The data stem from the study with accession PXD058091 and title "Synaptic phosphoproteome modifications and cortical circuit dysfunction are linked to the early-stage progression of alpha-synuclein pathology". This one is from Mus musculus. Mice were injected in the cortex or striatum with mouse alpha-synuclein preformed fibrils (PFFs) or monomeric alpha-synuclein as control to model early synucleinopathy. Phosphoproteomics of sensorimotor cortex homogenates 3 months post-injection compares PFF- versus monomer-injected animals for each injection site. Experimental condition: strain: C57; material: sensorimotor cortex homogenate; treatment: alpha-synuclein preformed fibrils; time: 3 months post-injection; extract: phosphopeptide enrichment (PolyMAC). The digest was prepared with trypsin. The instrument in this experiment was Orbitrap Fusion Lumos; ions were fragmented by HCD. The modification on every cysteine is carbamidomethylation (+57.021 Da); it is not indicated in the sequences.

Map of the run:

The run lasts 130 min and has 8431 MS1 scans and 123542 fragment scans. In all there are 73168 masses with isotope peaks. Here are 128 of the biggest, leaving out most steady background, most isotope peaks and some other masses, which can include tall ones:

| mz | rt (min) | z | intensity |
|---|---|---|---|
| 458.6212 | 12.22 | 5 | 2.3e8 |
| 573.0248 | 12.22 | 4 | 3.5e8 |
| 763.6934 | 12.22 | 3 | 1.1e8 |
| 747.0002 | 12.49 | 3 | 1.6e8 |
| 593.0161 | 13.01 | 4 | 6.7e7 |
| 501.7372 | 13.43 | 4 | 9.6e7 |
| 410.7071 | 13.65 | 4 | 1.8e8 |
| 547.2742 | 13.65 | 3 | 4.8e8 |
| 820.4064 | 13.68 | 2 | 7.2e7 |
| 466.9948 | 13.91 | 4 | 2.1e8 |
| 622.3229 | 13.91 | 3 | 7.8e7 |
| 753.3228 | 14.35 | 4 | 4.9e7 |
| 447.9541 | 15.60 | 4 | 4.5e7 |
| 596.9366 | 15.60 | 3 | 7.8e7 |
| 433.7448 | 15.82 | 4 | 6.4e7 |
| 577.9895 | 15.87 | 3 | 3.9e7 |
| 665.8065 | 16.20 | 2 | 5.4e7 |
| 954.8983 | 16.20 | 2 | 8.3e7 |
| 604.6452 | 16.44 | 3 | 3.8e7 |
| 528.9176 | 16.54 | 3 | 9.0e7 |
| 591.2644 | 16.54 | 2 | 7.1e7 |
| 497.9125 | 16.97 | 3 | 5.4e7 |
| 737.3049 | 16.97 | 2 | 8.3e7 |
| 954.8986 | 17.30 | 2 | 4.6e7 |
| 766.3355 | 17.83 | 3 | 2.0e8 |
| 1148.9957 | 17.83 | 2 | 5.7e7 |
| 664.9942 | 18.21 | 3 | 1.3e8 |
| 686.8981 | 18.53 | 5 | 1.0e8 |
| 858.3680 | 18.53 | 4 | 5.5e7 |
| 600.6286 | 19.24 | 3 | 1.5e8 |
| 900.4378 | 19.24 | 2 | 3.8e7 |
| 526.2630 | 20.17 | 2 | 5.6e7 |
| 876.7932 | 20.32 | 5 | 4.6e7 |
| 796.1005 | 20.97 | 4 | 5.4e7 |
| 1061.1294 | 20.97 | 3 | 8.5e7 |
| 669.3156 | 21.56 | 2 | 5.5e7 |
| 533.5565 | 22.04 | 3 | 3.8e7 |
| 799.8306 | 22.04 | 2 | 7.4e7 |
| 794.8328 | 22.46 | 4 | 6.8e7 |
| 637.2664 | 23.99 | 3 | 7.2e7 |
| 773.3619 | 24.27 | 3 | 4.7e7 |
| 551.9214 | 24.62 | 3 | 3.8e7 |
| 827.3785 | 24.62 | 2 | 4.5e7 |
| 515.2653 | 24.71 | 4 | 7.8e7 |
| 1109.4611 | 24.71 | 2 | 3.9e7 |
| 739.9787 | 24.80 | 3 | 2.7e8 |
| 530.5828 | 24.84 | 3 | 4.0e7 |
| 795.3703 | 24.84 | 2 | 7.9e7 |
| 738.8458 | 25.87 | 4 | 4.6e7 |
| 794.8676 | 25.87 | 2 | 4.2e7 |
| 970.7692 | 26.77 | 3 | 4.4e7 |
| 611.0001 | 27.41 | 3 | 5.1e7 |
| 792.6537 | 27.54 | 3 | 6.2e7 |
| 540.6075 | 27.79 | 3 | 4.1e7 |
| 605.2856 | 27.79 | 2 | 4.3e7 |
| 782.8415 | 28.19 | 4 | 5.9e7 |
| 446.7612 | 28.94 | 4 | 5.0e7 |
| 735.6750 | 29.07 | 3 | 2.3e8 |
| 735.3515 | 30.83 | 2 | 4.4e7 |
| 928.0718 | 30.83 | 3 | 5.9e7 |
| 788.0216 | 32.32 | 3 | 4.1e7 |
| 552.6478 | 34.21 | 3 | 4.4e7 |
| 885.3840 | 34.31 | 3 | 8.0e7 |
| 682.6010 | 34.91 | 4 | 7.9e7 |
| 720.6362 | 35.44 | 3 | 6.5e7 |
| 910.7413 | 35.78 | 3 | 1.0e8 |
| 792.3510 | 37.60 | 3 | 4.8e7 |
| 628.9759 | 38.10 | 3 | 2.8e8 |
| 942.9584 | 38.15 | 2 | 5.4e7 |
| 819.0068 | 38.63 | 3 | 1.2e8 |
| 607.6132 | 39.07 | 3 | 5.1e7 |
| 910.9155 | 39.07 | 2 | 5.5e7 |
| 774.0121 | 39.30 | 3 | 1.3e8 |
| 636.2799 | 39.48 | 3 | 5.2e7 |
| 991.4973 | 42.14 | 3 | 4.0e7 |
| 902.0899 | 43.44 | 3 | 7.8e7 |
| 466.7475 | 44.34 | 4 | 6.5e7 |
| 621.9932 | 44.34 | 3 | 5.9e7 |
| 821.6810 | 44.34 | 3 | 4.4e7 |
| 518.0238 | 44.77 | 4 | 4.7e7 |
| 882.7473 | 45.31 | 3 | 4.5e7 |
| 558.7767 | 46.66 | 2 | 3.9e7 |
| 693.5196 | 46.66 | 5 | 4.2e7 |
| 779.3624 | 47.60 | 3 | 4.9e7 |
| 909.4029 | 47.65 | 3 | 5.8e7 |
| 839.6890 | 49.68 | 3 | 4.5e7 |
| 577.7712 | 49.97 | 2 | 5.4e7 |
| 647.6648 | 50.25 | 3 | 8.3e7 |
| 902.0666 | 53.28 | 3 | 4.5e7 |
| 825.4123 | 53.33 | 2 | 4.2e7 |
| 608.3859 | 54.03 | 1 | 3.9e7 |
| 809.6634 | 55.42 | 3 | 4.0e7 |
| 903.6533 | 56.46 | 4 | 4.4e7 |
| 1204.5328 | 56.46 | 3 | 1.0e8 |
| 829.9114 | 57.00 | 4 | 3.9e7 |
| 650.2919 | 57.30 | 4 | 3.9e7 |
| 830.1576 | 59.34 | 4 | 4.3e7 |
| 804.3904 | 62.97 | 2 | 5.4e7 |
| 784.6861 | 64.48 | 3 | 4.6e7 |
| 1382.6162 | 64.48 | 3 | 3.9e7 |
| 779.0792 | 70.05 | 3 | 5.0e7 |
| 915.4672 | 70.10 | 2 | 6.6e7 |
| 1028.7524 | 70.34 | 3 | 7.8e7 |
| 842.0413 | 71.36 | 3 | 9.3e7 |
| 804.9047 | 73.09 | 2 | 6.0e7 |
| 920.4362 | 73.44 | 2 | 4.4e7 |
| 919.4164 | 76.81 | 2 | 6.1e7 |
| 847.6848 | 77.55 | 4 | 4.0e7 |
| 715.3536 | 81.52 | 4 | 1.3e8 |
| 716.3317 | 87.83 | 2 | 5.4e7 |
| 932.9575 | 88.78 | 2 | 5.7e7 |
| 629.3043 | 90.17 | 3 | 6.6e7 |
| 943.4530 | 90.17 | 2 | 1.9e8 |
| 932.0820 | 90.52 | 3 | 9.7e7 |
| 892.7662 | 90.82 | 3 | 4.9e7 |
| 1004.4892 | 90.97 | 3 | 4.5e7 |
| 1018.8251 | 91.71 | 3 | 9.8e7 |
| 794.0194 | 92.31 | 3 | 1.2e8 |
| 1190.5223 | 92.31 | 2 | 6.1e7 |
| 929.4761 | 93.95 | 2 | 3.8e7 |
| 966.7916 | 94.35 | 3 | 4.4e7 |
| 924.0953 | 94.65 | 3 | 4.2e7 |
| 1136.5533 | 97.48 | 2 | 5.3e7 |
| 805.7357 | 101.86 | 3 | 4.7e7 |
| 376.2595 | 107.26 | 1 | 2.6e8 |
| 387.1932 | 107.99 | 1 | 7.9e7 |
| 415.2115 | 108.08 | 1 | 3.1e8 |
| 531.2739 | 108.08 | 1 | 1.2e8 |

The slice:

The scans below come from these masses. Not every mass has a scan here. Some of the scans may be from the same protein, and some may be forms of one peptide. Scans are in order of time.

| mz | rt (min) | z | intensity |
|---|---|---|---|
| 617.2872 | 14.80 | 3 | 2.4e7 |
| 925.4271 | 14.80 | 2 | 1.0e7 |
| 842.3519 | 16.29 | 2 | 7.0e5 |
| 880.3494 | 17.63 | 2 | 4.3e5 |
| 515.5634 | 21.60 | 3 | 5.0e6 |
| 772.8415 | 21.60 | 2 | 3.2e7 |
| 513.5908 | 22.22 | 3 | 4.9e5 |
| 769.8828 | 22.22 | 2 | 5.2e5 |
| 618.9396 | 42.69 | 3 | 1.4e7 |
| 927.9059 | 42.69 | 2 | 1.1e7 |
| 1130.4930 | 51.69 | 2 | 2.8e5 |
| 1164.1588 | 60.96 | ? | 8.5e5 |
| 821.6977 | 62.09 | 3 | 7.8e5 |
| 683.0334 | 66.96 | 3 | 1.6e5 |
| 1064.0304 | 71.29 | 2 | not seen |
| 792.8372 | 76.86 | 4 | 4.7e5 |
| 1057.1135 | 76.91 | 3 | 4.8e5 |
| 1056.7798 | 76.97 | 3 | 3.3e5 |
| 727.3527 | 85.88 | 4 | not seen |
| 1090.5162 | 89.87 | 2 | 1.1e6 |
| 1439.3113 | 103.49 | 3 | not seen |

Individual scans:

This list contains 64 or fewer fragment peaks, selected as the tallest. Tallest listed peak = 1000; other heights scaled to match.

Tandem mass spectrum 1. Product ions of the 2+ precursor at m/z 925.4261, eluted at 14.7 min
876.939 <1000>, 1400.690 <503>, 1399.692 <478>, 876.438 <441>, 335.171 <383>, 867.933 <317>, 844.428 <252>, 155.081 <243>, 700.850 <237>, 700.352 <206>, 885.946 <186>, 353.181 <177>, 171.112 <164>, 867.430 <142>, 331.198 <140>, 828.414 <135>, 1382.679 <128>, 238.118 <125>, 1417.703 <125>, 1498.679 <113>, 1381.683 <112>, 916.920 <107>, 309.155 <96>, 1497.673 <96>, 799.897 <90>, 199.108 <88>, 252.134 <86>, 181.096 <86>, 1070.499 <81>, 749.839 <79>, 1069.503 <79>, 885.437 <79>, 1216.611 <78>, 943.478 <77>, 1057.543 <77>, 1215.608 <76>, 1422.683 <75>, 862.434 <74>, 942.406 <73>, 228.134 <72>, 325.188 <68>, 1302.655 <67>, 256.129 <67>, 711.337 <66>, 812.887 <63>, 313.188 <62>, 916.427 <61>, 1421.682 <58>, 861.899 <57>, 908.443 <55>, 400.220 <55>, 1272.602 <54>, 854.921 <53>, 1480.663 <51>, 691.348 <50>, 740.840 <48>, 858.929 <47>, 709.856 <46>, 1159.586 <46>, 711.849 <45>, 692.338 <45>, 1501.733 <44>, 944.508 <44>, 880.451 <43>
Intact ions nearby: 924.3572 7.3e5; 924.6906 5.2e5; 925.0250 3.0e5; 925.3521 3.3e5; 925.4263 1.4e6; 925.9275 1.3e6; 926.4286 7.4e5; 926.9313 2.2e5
Assigned peaks: 155.081 is b(2)+, 238.118 is int GPT-H2O, 252.134 is b(3)+, 256.129 is int GPT, 313.188 is y(3)-H2O+, 325.188 is a(4)+, 331.198 is y(3)+, 335.171 is b(4)-H2O+, 353.181 is b(4)+, 400.220 is y(4)-H3PO4+, 700.352 is y(15)-H3PO4++, 700.850 is y(15)-H3PO4++ isotope, 711.337 is b(16)-H3PO4++, 844.428 is y(9)-H3PO4+, 876.438 is prec-H3PO4++, 880.451 is a(10)+, 908.443 is b(10)+, 916.427 is prec-H2O++, 916.920 is prec-NH3++, 942.406 is y(9)+, 1057.543 is y(11)-H3PO4+, 1215.608 is y(13)-H3PO4+, 1216.611 is y(13)-H3PO4+ isotope, 1302.655 is y(14)-H3PO4+, 1399.692 is y(15)-H3PO4+, 1400.690 is y(15)-H3PO4+ isotope, 1421.682 is b(16)-H3PO4+, 1422.683 is b(16)-H3PO4+ isotope, 1497.673 is y(15)+, 1498.679 is y(15)+ isotope
Putative IDs:
1) PGPTPSGTNVGSSGRS[Phospho]PSK, 85%
2) PGPTPSGTNVGSS[Phospho]GRSPSK, 5%
Too few site-determining ions to place the modification firmly.
Protein: Protein transport protein Sec61 subunit beta (Sec61b, Q9CQS8)

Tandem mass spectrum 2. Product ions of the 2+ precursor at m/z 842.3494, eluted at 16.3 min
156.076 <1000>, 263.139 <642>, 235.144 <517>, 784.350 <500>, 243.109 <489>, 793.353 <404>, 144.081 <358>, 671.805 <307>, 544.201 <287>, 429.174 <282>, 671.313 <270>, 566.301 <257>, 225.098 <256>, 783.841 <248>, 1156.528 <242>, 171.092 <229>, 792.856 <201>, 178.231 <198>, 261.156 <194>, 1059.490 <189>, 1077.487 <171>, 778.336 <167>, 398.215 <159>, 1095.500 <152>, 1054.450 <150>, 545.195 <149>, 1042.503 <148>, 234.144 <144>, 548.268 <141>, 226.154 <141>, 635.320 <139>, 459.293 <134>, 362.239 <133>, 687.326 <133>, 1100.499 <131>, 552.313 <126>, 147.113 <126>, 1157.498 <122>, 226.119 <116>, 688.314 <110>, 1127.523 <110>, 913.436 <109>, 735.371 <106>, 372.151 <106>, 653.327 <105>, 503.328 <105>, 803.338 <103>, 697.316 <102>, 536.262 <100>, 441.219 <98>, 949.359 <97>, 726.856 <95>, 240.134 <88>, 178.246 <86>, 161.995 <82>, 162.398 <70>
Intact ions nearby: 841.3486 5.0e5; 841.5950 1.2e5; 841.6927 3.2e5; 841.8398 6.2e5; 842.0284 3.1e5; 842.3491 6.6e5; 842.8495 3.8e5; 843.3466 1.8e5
Assigned peaks: 147.113 is y(1)+, 235.144 is a(2)+, 261.156 is y(2)+, 263.139 is b(2)+, 398.215 is y(3)+, 566.301 is y(5)+, 635.320 is y(6)-H3PO4+, 1054.450 is y(9)+
Putative IDs:
1) VYISS[Phospho]PHSS[Phospho]PAHNK, 50%
2) VYISS[Phospho]PHS[Phospho]SPAHNK, 25%
3) VYIS[Phospho]SPHSS[Phospho]PAHNK, 10%
4) VYIS[Phospho]SPHS[Phospho]SPAHNK, 5%
Too few site-determining ions to place the modification firmly.
Protein: WD repeat-containing protein 11 (Wdr11, Q8K1X1)

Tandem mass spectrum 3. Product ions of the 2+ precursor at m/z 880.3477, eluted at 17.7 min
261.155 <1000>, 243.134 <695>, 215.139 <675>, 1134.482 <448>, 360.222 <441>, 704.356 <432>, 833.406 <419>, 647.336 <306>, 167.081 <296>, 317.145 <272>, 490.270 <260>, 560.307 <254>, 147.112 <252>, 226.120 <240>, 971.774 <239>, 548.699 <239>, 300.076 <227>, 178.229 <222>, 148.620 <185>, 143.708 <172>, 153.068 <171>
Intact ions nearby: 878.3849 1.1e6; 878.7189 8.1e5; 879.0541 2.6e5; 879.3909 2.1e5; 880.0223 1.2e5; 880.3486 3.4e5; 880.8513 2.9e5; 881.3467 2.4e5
Assigned peaks: 147.112 is y(1)+, 215.139 is a(2)+, 243.134 is b(2)+, 261.155 is y(2)+, 360.222 is y(3)+, 560.307 is y(5)+, 647.336 is y(6)+, 704.356 is y(7)+, 833.406 is y(8)+, 1134.482 is y(11)+
Putative IDs:
1) LET[Phospho]SDGDEEGSAEVNK, 55%
2) LETS[Phospho]DGDEEGSAEVNK, 45%
Too few site-determining ions to place the modification firmly.
Protein: Transient receptor potential cation channel subfamily V member 2 (Trpv2, Q9WTR1)

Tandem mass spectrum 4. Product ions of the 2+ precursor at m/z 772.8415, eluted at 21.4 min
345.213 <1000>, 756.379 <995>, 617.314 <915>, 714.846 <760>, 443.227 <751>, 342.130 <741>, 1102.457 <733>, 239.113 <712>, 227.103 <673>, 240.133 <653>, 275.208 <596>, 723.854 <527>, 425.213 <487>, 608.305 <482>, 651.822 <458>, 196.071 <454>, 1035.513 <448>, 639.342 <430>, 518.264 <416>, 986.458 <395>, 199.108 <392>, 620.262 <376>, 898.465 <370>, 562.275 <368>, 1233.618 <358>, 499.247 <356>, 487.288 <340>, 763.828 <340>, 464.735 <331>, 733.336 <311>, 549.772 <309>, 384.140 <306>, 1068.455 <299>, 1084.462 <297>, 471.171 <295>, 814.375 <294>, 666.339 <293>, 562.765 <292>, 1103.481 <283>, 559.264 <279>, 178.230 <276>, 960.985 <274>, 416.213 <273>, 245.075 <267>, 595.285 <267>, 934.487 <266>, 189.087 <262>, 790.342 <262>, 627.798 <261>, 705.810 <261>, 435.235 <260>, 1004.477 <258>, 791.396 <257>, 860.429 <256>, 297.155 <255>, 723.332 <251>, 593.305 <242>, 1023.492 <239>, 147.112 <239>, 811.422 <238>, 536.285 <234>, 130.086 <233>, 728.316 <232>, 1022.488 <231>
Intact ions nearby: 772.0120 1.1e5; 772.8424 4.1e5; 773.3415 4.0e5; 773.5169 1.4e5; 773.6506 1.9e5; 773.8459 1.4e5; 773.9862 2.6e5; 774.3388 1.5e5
Assigned peaks: 425.213 is y(4)-H2O+, 435.235 is int TPVH, 443.227 is y(4)+, 518.264 is y(10)++, 595.285 is int PTHSAT, 608.305 is y(12)-H2O++, 617.314 is y(12)++, 620.262 is b(12)++, 639.342 is y(6)+, 651.822 is y(13)-H3PO4++, 723.854 is prec-H3PO4++, 763.828 is prec-H2O++, 811.422 is y(8)+, 898.465 is y(9)+, 1004.477 is b(11)-H3PO4+, 1035.513 is y(10)+, 1084.462 is b(11)-H2O+, 1102.457 is b(11)+, 1233.618 is y(12)+
Putative IDs:
1) GSS[Phospho]PTHSATPVHTSV, 95%
Protein: Phosphatidylinositol-3-phosphate phosphatase MTMR1 (Mtmr1, Q9Z2C4)

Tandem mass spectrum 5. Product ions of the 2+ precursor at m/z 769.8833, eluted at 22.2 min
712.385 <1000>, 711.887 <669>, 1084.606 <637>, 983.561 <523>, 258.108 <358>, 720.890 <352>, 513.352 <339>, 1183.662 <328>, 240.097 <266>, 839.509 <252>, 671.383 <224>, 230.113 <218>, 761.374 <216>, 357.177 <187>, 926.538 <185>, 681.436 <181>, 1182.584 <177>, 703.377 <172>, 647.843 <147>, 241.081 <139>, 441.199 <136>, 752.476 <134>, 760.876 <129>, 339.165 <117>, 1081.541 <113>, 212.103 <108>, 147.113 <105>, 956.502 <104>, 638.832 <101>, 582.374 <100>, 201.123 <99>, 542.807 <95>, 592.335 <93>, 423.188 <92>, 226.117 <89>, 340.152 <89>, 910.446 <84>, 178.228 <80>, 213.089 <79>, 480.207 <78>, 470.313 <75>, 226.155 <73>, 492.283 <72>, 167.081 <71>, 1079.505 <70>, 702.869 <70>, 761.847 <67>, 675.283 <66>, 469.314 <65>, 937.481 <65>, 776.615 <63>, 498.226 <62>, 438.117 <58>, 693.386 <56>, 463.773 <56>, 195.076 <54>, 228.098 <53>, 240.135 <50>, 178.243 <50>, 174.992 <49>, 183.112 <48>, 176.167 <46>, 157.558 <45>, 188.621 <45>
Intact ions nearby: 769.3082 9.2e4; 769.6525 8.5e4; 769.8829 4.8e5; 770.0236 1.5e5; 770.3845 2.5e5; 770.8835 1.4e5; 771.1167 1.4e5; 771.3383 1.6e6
Assigned peaks: 147.113 is y(1)+, 183.112 is int VT-H2O, 201.123 is int VT, 230.113 is a(2)+, 240.097 is b(2)-H2O+, 241.081 is b(2)-NH3+, 258.108 is b(2)+, 339.165 is b(3)-H2O+, 340.152 is b(3)-NH3+, 357.177 is b(3)+, 441.199 is b(4)-NH3+, 463.773 is y(9)-H3PO4++, 492.283 is y(10)-H3PO4++, 498.226 is b(5)-NH3+, 513.352 is y(4)+, 542.807 is y(11)-H3PO4++, 582.374 is y(5)-H3PO4+, 647.843 is b(13)-H3PO4++, 681.436 is y(6)-H3PO4+, 720.890 is prec-H3PO4++, 752.476 is y(7)-H3PO4+, 760.876 is prec-H2O++, 761.374 is prec-NH3++, 839.509 is y(8)-H3PO4+, 926.538 is y(9)-H3PO4+, 937.481 is y(8)+, 983.561 is y(10)-H3PO4+, 1081.541 is y(10)+, 1084.606 is y(11)-H3PO4+, 1182.584 is y(11)+
Putative IDs:
1) QEVTGSSAVS[Phospho]PIRK, 99%
Protein: Connector enhancer of kinase suppressor of ras 2 (Cnksr2, Q80YA9)

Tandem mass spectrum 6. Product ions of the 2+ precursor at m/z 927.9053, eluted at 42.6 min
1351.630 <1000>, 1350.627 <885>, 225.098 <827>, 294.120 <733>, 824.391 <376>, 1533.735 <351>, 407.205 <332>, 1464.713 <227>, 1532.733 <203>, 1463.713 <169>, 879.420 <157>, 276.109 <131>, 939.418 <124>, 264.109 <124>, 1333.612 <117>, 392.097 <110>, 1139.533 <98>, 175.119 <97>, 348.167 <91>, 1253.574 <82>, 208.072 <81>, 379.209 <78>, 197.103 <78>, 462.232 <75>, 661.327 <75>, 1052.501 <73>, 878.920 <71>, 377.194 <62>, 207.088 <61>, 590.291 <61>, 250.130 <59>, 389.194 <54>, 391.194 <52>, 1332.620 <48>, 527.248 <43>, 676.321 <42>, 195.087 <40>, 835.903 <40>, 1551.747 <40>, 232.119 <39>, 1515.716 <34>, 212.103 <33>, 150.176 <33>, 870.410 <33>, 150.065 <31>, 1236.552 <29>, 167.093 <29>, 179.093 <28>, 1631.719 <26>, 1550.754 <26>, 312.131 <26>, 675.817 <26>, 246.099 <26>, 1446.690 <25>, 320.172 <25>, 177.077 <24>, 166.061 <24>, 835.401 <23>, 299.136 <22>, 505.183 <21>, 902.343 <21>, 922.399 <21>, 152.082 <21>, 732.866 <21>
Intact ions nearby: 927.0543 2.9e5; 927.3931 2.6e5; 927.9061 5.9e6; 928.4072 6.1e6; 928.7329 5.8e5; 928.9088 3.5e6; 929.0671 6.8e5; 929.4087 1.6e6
Assigned peaks: 175.119 is y(1)+, 197.103 is a(2)+, 207.088 is b(2)-H2O+, 212.103 is int PN, 225.098 is b(2)+, 294.120 is b(3)-H3PO4+, 299.136 is int PNS, 391.194 is y(3)+, 392.097 is b(3)+, 407.205 is b(4)-H3PO4+, 462.232 is y(4)+, 505.183 is b(4)+, 527.248 is int PNSLD, 590.291 is y(5)+, 661.327 is y(6)+, 675.817 is y(12)++, 676.321 is y(12)++ isotope, 824.391 is y(7)+, 835.401 is y(15)-H3PO4++, 835.903 is y(15)-H3PO4++ isotope, 878.920 is prec-H3PO4++, 922.399 is y(8)-NH3+, 939.418 is y(8)+, 1052.501 is y(9)+, 1139.533 is y(10)+, 1236.552 is y(11)-NH3+, 1253.574 is y(11)+, 1332.620 is y(12)-H2O+, 1333.612 is y(12)-NH3+, 1350.627 is y(12)+, 1351.630 is y(12)+ isotope, 1446.690 is y(13)-NH3+, 1463.713 is y(13)+, 1464.713 is y(13)+ isotope, 1532.733 is y(14)-H3PO4+, 1533.735 is y(14)-H3PO4+ isotope
Putative IDs:
1) SHS[Phospho]LPNSLDYAQASER, 99%
Protein: Regulator of microtubule dynamics protein 3 (Rmdn3, Q3UJU9)

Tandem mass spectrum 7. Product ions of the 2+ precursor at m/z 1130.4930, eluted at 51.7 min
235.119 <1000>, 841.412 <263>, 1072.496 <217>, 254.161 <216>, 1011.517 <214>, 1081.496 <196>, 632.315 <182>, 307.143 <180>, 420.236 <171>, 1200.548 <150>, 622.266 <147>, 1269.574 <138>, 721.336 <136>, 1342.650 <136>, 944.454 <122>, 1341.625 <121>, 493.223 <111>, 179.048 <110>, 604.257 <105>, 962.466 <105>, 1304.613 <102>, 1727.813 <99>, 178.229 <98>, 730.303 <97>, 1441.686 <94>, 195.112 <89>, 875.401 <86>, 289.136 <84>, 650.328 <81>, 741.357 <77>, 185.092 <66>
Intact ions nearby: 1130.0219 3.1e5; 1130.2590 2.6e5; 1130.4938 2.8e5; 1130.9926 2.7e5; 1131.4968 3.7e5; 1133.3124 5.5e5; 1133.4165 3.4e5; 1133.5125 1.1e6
Assigned peaks: 185.092 is int PS, 235.119 is b(2)+, 289.136 is y(2)-H2O+, 307.143 is y(2)+, 493.223 is y(3)+, 604.257 is y(4)-H2O+, 622.266 is y(4)+, 721.336 is y(5)+, 962.466 is b(9)-H3PO4+, 1081.496 is prec-H3PO4++, 1200.548 is y(10)+, 1269.574 is y(11)-H3PO4+, 1304.613 is b(13)-H3PO4+
Putative IDs:
1) HPSIETLDS[Phospho]PTGSHVEWCK, 85%
2) something unlisted, 15%
Protein: Phosphatidylinositol-3-phosphate phosphatase MTMR1 (Mtmr1, Q9Z2C4)

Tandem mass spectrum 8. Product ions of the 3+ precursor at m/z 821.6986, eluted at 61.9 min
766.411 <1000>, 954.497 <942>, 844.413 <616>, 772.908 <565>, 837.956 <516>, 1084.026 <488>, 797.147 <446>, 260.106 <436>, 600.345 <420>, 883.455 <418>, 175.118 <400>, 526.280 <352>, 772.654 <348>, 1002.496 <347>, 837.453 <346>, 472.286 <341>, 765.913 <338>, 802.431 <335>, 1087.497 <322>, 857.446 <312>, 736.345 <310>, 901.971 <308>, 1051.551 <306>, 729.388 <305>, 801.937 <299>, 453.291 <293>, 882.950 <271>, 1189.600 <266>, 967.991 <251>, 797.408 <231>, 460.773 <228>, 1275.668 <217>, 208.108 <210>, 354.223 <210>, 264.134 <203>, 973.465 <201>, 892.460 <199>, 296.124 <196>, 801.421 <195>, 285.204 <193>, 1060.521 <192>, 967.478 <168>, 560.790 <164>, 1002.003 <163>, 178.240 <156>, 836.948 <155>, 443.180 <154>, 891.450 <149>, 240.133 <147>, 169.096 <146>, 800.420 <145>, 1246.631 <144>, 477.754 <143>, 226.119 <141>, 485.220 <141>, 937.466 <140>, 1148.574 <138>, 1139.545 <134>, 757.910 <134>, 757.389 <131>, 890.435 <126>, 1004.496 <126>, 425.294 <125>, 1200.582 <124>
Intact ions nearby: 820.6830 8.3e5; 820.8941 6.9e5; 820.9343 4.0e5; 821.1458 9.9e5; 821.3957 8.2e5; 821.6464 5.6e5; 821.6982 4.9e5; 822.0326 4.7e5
Assigned peaks: 175.118 is y(1)+, 226.119 is int PGA, 260.106 is b(2)+, 472.286 is y(4)+, 477.754 is y(10)++, 485.220 is b(5)-H3PO4+, 526.280 is y(11)++, 560.790 is y(12)-H3PO4++, 600.345 is y(6)+, 729.388 is y(7)+, 736.345 is b(8)-H3PO4+, 800.420 is y(8)+, 857.446 is y(9)+, 937.466 is y(10)-NH3+, 954.497 is y(10)+, 1051.551 is y(11)+, 1060.521 is b(12)-H3PO4+
Putative IDs:
1) VCVGS[Phospho]PPGPGLGSS[Phospho]PPGAEGAPSLR, 90%
2) VCVGS[Phospho]PPGPGLGS[Phospho]SPPGAEGAPSLR, 5%
Too few site-determining ions to place the modification firmly.
Protein: Serine/threonine-protein kinase ULK2 (Ulk2, Q9QY01)

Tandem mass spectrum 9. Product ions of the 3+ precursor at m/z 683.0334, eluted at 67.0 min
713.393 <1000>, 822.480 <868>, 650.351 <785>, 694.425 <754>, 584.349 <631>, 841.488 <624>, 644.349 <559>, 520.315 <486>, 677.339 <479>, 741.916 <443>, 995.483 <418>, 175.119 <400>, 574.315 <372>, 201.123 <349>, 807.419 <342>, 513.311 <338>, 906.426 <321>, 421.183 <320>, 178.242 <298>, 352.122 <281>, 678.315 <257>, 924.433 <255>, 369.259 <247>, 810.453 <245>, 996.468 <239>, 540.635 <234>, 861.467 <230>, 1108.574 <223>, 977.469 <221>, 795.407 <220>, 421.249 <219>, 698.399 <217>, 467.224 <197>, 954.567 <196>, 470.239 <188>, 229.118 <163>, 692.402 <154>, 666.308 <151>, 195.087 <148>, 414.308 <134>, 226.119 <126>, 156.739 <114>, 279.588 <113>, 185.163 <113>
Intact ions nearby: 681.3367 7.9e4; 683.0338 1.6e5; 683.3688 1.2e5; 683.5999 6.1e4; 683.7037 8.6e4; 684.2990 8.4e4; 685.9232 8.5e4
Assigned peaks: 185.163 is a(2)+, 369.259 is b(3)+, 520.315 is y(4)+, 677.339 is y(12)++, 692.402 is y(6)+, 694.425 is b(6)+, 807.419 is y(7)+, 822.480 is b(7)+
Putative IDs:
1) VIRPLDQPSSFDATPYIK, 90%
Protein: Cullin-associated NEDD8-dissociated protein 1 (Cand1, Q6ZQ38)

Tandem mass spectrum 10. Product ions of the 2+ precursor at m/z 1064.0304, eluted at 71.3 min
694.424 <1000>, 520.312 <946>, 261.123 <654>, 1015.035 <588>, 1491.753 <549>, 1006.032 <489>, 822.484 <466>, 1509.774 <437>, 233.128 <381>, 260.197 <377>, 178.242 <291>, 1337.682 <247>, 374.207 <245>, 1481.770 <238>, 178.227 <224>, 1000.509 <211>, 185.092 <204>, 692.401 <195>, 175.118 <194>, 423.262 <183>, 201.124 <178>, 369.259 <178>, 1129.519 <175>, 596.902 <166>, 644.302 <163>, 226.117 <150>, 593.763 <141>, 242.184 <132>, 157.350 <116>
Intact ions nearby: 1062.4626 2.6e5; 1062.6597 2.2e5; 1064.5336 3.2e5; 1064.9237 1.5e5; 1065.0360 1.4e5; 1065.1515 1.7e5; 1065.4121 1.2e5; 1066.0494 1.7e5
Compared with scan 9, the neutral mass is about 79.97 Da heavier. The peaks in common include scan 9's b(3)+, b(6)+, b(7)+, y(4)+ and y(6)+.
Assigned peaks: 226.117 is int QP, 233.128 is int PY-CO, 260.197 is y(2)+, 261.123 is int PY, 369.259 is b(3)+, 374.207 is int PYI, 423.262 is y(3)+, 520.312 is y(4)+, 692.401 is y(6)+, 694.424 is b(6)+, 822.484 is b(7)+, 1015.035 is prec-H3PO4++, 1337.682 is b(12)-H3PO4+, 1509.774 is b(14)-H3PO4+
Putative IDs:
1) VIRPLDQPS[Phospho]SFDATPYIK, 50%
2) VIRPLDQPSS[Phospho]FDATPYIK, 35%
Too few site-determining ions to place the modification firmly.
Protein: Cullin-associated NEDD8-dissociated protein 1 (Cand1, Q6ZQ38)

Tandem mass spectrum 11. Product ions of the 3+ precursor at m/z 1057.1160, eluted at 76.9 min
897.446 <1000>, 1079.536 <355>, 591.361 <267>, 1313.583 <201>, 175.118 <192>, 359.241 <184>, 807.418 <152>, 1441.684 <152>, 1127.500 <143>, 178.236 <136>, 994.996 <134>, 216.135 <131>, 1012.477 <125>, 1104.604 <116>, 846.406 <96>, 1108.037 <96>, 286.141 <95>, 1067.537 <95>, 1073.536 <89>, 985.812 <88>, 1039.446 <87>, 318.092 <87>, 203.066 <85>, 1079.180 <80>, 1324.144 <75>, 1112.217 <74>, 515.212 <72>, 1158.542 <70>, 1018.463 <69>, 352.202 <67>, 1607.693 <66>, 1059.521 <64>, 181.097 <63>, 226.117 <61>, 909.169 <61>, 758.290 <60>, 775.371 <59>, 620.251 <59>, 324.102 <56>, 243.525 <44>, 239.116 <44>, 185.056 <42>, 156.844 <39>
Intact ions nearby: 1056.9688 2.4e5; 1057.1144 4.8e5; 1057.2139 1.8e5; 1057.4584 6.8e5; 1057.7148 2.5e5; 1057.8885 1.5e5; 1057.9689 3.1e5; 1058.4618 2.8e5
Assigned peaks: 175.118 is y(1)+, 185.056 is b(2)-H2O+, 203.066 is b(2)+, 216.135 is int SK, 239.116 is int TH, 318.092 is b(3)+, 359.241 is y(3)+, 515.212 is b(5)-H2O+, 620.251 is b(6)+, 846.406 is y(13)++, 897.446 is y(7)+, 994.996 is y(16)++, 1012.477 is y(8)+, 1059.521 is y(17)++, 1108.037 is y(18)++, 1127.500 is y(9)+, 1313.583 is y(10)+, 1441.684 is y(11)+
Putative IDs:
1) SDDSKSS[Phospho]S[Phospho]PEPVTHLKWDDPYYDIAR with an M+1 precursor, 60%
2) SDDS[Phospho]KSSS[Phospho]PEPVTHLKWDDPYYDIAR with an M+1 precursor, 10%
3) SDDSKS[Phospho]SS[Phospho]PEPVTHLKWDDPYYDIAR with an M+1 precursor, 10%
4) SDDS[Phospho]KS[Phospho]SSPEPVTHLKWDDPYYDIAR with an M+1 precursor, 5%
Too few site-determining ions to place the modification firmly.
Protein: Rho GTPase-activating protein 1 (Arhgap1, Q5FWK3)

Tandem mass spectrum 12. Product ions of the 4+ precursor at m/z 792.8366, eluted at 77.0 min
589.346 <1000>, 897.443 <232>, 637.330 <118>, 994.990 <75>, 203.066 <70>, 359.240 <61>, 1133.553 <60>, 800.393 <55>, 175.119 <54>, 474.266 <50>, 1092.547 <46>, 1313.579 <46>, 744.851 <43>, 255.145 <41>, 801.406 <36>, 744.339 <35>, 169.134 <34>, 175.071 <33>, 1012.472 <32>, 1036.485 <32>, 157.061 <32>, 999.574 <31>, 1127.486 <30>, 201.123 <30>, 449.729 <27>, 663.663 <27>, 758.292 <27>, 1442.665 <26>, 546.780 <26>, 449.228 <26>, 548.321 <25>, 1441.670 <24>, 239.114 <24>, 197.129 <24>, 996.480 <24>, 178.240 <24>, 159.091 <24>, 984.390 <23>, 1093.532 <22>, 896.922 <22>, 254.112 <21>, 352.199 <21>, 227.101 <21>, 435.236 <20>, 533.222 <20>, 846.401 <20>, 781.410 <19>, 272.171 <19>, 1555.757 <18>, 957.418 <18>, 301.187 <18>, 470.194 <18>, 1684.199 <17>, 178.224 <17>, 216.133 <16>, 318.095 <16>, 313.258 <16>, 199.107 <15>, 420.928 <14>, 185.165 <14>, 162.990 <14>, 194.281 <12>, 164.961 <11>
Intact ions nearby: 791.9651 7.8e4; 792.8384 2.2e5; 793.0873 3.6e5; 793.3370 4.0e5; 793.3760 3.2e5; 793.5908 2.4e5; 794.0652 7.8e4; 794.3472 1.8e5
Assigned peaks: 159.091 is Imm-W, 175.071 is a(2)+, 175.119 is y(1)+, 203.066 is b(2)+, 318.095 is b(3)+, 352.199 is int THL, 359.240 is y(3)+, 435.236 is int PVTH, 449.228 is y(7)++, 449.729 is y(7)++ isotope, 474.266 is y(4)+, 533.222 is b(5)+, 548.321 is int PVTHL, 637.330 is y(5)+, 663.663 is y(16)+++, 800.393 is y(6)+, 846.401 is y(13)++, 896.922 is y(14)++, 897.443 is y(7)+, 994.990 is y(16)++, 1012.472 is y(8)+, 1127.486 is y(9)+, 1313.579 is y(10)+, 1441.670 is y(11)+, 1442.665 is y(11)+ isotope
Putative IDs:
1) SDDSKS[Phospho]SS[Phospho]PEPVTHLKWDDPYYDIAR, 35%
2) SDDSKSS[Phospho]S[Phospho]PEPVTHLKWDDPYYDIAR, 35%
3) SDDS[Phospho]KSSS[Phospho]PEPVTHLKWDDPYYDIAR, 15%
4) SDDSKS[Phospho]S[Phospho]SPEPVTHLKWDDPYYDIAR, 10%
Too few site-determining ions to place the modification firmly.
Protein: Rho GTPase-activating protein 1 (Arhgap1, Q5FWK3)

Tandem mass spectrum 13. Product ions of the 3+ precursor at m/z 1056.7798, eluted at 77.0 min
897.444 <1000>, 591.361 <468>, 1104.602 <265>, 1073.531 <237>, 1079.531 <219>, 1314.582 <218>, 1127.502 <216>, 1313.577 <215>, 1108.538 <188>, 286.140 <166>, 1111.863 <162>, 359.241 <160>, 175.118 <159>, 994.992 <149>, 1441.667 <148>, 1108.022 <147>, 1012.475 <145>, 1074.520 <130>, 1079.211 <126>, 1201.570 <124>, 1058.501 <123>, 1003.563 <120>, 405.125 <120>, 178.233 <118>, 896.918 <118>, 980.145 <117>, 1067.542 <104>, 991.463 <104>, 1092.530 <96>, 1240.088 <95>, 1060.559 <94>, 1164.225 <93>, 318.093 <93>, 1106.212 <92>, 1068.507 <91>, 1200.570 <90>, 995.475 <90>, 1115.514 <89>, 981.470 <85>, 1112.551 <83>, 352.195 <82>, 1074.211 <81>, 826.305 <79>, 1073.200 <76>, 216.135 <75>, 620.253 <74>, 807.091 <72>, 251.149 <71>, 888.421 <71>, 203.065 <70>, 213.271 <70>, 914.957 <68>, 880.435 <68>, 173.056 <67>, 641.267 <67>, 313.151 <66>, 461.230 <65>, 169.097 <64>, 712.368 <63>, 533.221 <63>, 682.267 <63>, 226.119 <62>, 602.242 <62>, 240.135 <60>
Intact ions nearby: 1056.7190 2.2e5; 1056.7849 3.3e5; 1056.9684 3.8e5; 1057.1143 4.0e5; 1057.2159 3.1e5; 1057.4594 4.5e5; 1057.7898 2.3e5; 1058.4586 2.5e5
Assigned peaks: 175.118 is y(1)+, 203.065 is b(2)+, 318.093 is b(3)+, 352.195 is int THL, 359.241 is y(3)+, 405.125 is b(4)+, 533.221 is b(5)+, 602.242 is b(6)-H2O+, 620.253 is b(6)+, 888.421 is y(14)-NH3++, 897.444 is y(7)+, 994.992 is y(16)++, 1012.475 is y(8)+, 1127.502 is y(9)+, 1313.577 is y(10)+, 1314.582 is y(10)+ isotope, 1441.667 is y(11)+
Putative IDs:
1) SDDSKSS[Phospho]S[Phospho]PEPVTHLKWDDPYYDIAR, 70%
2) SDDSKS[Phospho]SS[Phospho]PEPVTHLKWDDPYYDIAR, 15%
3) SDDSKS[Phospho]S[Phospho]SPEPVTHLKWDDPYYDIAR, 5%
Too few site-determining ions to place the modification firmly.
Protein: Rho GTPase-activating protein 1 (Arhgap1, Q5FWK3)

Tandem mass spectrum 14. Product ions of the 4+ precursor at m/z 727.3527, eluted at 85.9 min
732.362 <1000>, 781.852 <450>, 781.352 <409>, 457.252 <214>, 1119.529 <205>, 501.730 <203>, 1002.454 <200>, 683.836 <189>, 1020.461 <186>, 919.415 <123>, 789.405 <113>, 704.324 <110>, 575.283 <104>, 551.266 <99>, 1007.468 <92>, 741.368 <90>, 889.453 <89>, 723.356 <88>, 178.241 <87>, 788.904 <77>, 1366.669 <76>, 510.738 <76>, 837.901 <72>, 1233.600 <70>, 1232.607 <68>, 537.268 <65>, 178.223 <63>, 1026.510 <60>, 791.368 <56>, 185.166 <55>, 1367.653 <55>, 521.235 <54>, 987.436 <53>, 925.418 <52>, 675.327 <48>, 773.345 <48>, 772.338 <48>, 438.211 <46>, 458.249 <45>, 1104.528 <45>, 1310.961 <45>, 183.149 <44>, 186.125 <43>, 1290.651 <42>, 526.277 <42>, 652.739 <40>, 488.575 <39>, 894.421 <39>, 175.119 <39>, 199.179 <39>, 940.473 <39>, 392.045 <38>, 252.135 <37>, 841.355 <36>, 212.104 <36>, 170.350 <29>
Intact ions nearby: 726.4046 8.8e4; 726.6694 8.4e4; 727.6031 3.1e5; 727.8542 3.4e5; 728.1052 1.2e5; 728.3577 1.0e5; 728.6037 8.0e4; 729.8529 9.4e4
Assigned peaks: 175.119 is y(1)+, 186.125 is y(3)++, 212.104 is b(2)-H2O+, 488.575 is y(13)+++, 526.277 is y(14)+++, 675.327 is y(12)-NH3++, 683.836 is y(12)++, 723.356 is y(13)-H2O++, 732.362 is y(13)++, 788.904 is y(14)++, 789.405 is y(14)++ isotope, 1366.669 is y(12)+
Putative IDs:
1) QTDRHVFETESLPAS[Phospho]NQSSGRKPVR, 20%
2) QTDRHVFETESLPASNQSS[Phospho]GRKPVR, 15%
3) QTDRHVFETESLPASNQS[Phospho]SGRKPVR, 15%
4) something unlisted, 50%
Too few site-determining ions to place the modification firmly.
Protein: Xin actin-binding repeat-containing protein 1 (Xirp1, O70373), if the peptide is right

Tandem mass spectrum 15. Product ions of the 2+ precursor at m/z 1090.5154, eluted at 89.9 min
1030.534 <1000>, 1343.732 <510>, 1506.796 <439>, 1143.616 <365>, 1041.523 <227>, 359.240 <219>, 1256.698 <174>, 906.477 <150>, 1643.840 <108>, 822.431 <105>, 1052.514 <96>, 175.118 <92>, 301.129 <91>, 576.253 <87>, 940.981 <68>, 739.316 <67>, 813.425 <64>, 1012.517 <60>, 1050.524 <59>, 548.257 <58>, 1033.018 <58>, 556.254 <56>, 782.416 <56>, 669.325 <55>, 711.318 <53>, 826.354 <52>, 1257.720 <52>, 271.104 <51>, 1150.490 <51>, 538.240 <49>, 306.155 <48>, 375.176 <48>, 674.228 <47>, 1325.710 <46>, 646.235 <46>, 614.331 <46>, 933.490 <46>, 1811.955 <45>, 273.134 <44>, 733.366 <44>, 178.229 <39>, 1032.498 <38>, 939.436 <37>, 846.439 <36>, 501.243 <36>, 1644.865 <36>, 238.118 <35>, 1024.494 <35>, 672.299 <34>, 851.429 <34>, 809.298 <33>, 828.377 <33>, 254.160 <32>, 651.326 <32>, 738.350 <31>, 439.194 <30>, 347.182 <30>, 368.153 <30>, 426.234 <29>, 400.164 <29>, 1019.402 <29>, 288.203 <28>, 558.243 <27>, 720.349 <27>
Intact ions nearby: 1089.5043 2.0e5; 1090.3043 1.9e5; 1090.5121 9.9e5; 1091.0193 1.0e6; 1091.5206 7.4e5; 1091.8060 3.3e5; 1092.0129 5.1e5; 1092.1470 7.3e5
Assigned peaks: 175.118 is y(1)+, 271.104 is b(3)-H3PO4+, 273.134 is int HY-CO, 288.203 is y(2)+, 301.129 is int HY, 306.155 is int PAH, 359.240 is y(3)+, 368.153 is b(4)-H3PO4+, 426.234 is int PSLQ, 439.194 is b(5)-H3PO4+, 501.243 is int HYSL, 556.254 is int PAHYS, 576.253 is b(6)-H3PO4+, 646.235 is a(6)+, 672.299 is int PSLQMD, 674.228 is b(6)+, 733.366 is y(6)+, 739.316 is b(7)-H3PO4+, 813.425 is y(14)-H2O++, 822.431 is y(14)++, 826.354 is b(8)-H3PO4+, 906.477 is y(16)++, 939.436 is b(9)-H3PO4+, 940.981 is y(17)-H3PO4++, 1012.517 is y(9)-H2O+, 1019.402 is b(9)-H2O+, 1030.534 is y(9)+, 1041.523 is prec-H3PO4++, 1052.514 is b(10)-H3PO4+, 1143.616 is y(10)+, 1150.490 is b(10)+, 1256.698 is y(11)+, 1325.710 is y(12)-H2O+, 1343.732 is y(12)+, 1506.796 is y(13)+, 1811.955 is y(16)+
Putative IDs:
1) SNS[Phospho]PAHYSLLPSLQMDALR, 80%
2) S[Phospho]NSPAHYSLLPSLQMDALR, 15%
Too few site-determining ions to place the modification firmly.
Protein: Connector enhancer of kinase suppressor of ras 2 (Cnksr2, Q80YA9)

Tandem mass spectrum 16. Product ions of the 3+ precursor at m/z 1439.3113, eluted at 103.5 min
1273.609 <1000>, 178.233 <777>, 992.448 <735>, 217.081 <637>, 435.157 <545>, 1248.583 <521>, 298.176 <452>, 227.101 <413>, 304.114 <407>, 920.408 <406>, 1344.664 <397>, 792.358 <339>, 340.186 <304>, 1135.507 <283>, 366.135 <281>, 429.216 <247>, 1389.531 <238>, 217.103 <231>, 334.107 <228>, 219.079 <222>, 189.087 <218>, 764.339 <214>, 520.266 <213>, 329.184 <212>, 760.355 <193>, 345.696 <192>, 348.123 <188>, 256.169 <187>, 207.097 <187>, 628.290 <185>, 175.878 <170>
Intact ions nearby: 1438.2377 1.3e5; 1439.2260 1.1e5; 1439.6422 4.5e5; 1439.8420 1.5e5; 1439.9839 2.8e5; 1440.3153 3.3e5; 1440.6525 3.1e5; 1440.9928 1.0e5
Assigned peaks: 189.087 is y(2)-H2O+, 207.097 is y(2)+, 298.176 is b(3)+, 304.114 is y(3)-H2O+, 334.107 is int SMD, 340.186 is int PEL, 348.123 is int MSE, 429.216 is b(4)+, 435.157 is y(4)-H2O+, 792.358 is b(7)+, 920.408 is b(8)+, 1135.507 is b(10)+, 1248.583 is b(11)+
Putative IDs:
1) SPLMSEFQSQISSNPELAAIFESIQKDSSS[Phospho]TNLESMDTS, 10%
2) SPLMSEFQSQISSNPELAAIFESIQKDSS[Phospho]STNLESMDTS, 10%
3) SPLMSEFQSQISSNPELAAIFESIQKDS[Phospho]SSTNLESMDTS, 10%
4) SPLMSEFQSQISSNPELAAIFESIQKDSSSTNLES[Phospho]MDTS, 5%
5) something unlisted, 65%
Too few site-determining ions to place the modification firmly.
Protein: Cullin-associated NEDD8-dissociated protein 1 (Cand1, Q6ZQ38), if the peptide is right

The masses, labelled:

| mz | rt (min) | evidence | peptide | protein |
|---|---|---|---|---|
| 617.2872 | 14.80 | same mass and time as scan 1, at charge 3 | PGPTPSGTNVGSSGRS[Phospho]PSK (site uncertain) | Sec61b |
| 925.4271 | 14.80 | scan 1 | PGPTPSGTNVGSSGRS[Phospho]PSK (site uncertain) | Sec61b |
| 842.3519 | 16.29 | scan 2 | VYISS[Phospho]PHSS[Phospho]PAHNK (site uncertain) | Wdr11 |
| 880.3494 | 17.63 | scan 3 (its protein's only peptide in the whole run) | LET[Phospho]SDGDEEGSAEVNK (site uncertain) | Trpv2 (rests on one peptide) |
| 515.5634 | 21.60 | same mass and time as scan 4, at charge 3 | GSS[Phospho]PTHSATPVHTSV | Mtmr1 |
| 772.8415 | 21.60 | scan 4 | GSS[Phospho]PTHSATPVHTSV | Mtmr1 |
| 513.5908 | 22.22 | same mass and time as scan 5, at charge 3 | QEVTGSSAVS[Phospho]PIRK | Cnksr2 |
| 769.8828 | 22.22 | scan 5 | QEVTGSSAVS[Phospho]PIRK | Cnksr2 |
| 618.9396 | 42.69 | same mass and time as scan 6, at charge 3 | SHS[Phospho]LPNSLDYAQASER | Rmdn3 |
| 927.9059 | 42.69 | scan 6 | SHS[Phospho]LPNSLDYAQASER | Rmdn3 |
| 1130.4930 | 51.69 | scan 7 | HPSIETLDS[Phospho]PTGSHVEWCK | Mtmr1 |
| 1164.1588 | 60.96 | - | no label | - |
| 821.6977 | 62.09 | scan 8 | VCVGS[Phospho]PPGPGLGSS[Phospho]PPGAEGAPSLR (site uncertain) | Ulk2 |
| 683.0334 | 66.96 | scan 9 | VIRPLDQPSSFDATPYIK | Cand1 |
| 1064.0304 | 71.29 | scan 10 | VIRPLDQPS[Phospho]SFDATPYIK (site uncertain) | Cand1 |
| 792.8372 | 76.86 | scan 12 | SDDSKS[Phospho]SS[Phospho]PEPVTHLKWDDPYYDIAR (site uncertain) | Arhgap1 |
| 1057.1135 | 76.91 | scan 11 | SDDSKSS[Phospho]S[Phospho]PEPVTHLKWDDPYYDIAR with an M+1 precursor (site uncertain) | Arhgap1 |
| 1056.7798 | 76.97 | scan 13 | SDDSKSS[Phospho]S[Phospho]PEPVTHLKWDDPYYDIAR (site uncertain) | Arhgap1 |
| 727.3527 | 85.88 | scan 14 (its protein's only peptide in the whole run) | QTDRHVFETESLPAS[Phospho]NQSSGRKPVR (only a guess) | Xirp1, if the peptide is right (rests on one peptide) |
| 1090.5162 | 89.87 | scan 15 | SNS[Phospho]PAHYSLLPSLQMDALR (site uncertain) | Cnksr2 |
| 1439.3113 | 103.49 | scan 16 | SPLMSEFQSQISSNPELAAIFESIQKDSSS[Phospho]TNLESMDTS (only a guess) | Cand1, if the peptide is right |

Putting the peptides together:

- Scans 4 and 7: 2 peptides of Phosphatidylinositol-3-phosphate phosphatase MTMR1 (Mtmr1, Q9Z2C4). These scans cover residues 45-63 and 655-669 of its 669 residues.
- Scans 5 and 15: 2 peptides of Connector enhancer of kinase suppressor of ras 2 (Cnksr2, Q80YA9). These scans cover residues 503-521 and 747-760 of its 1032 residues.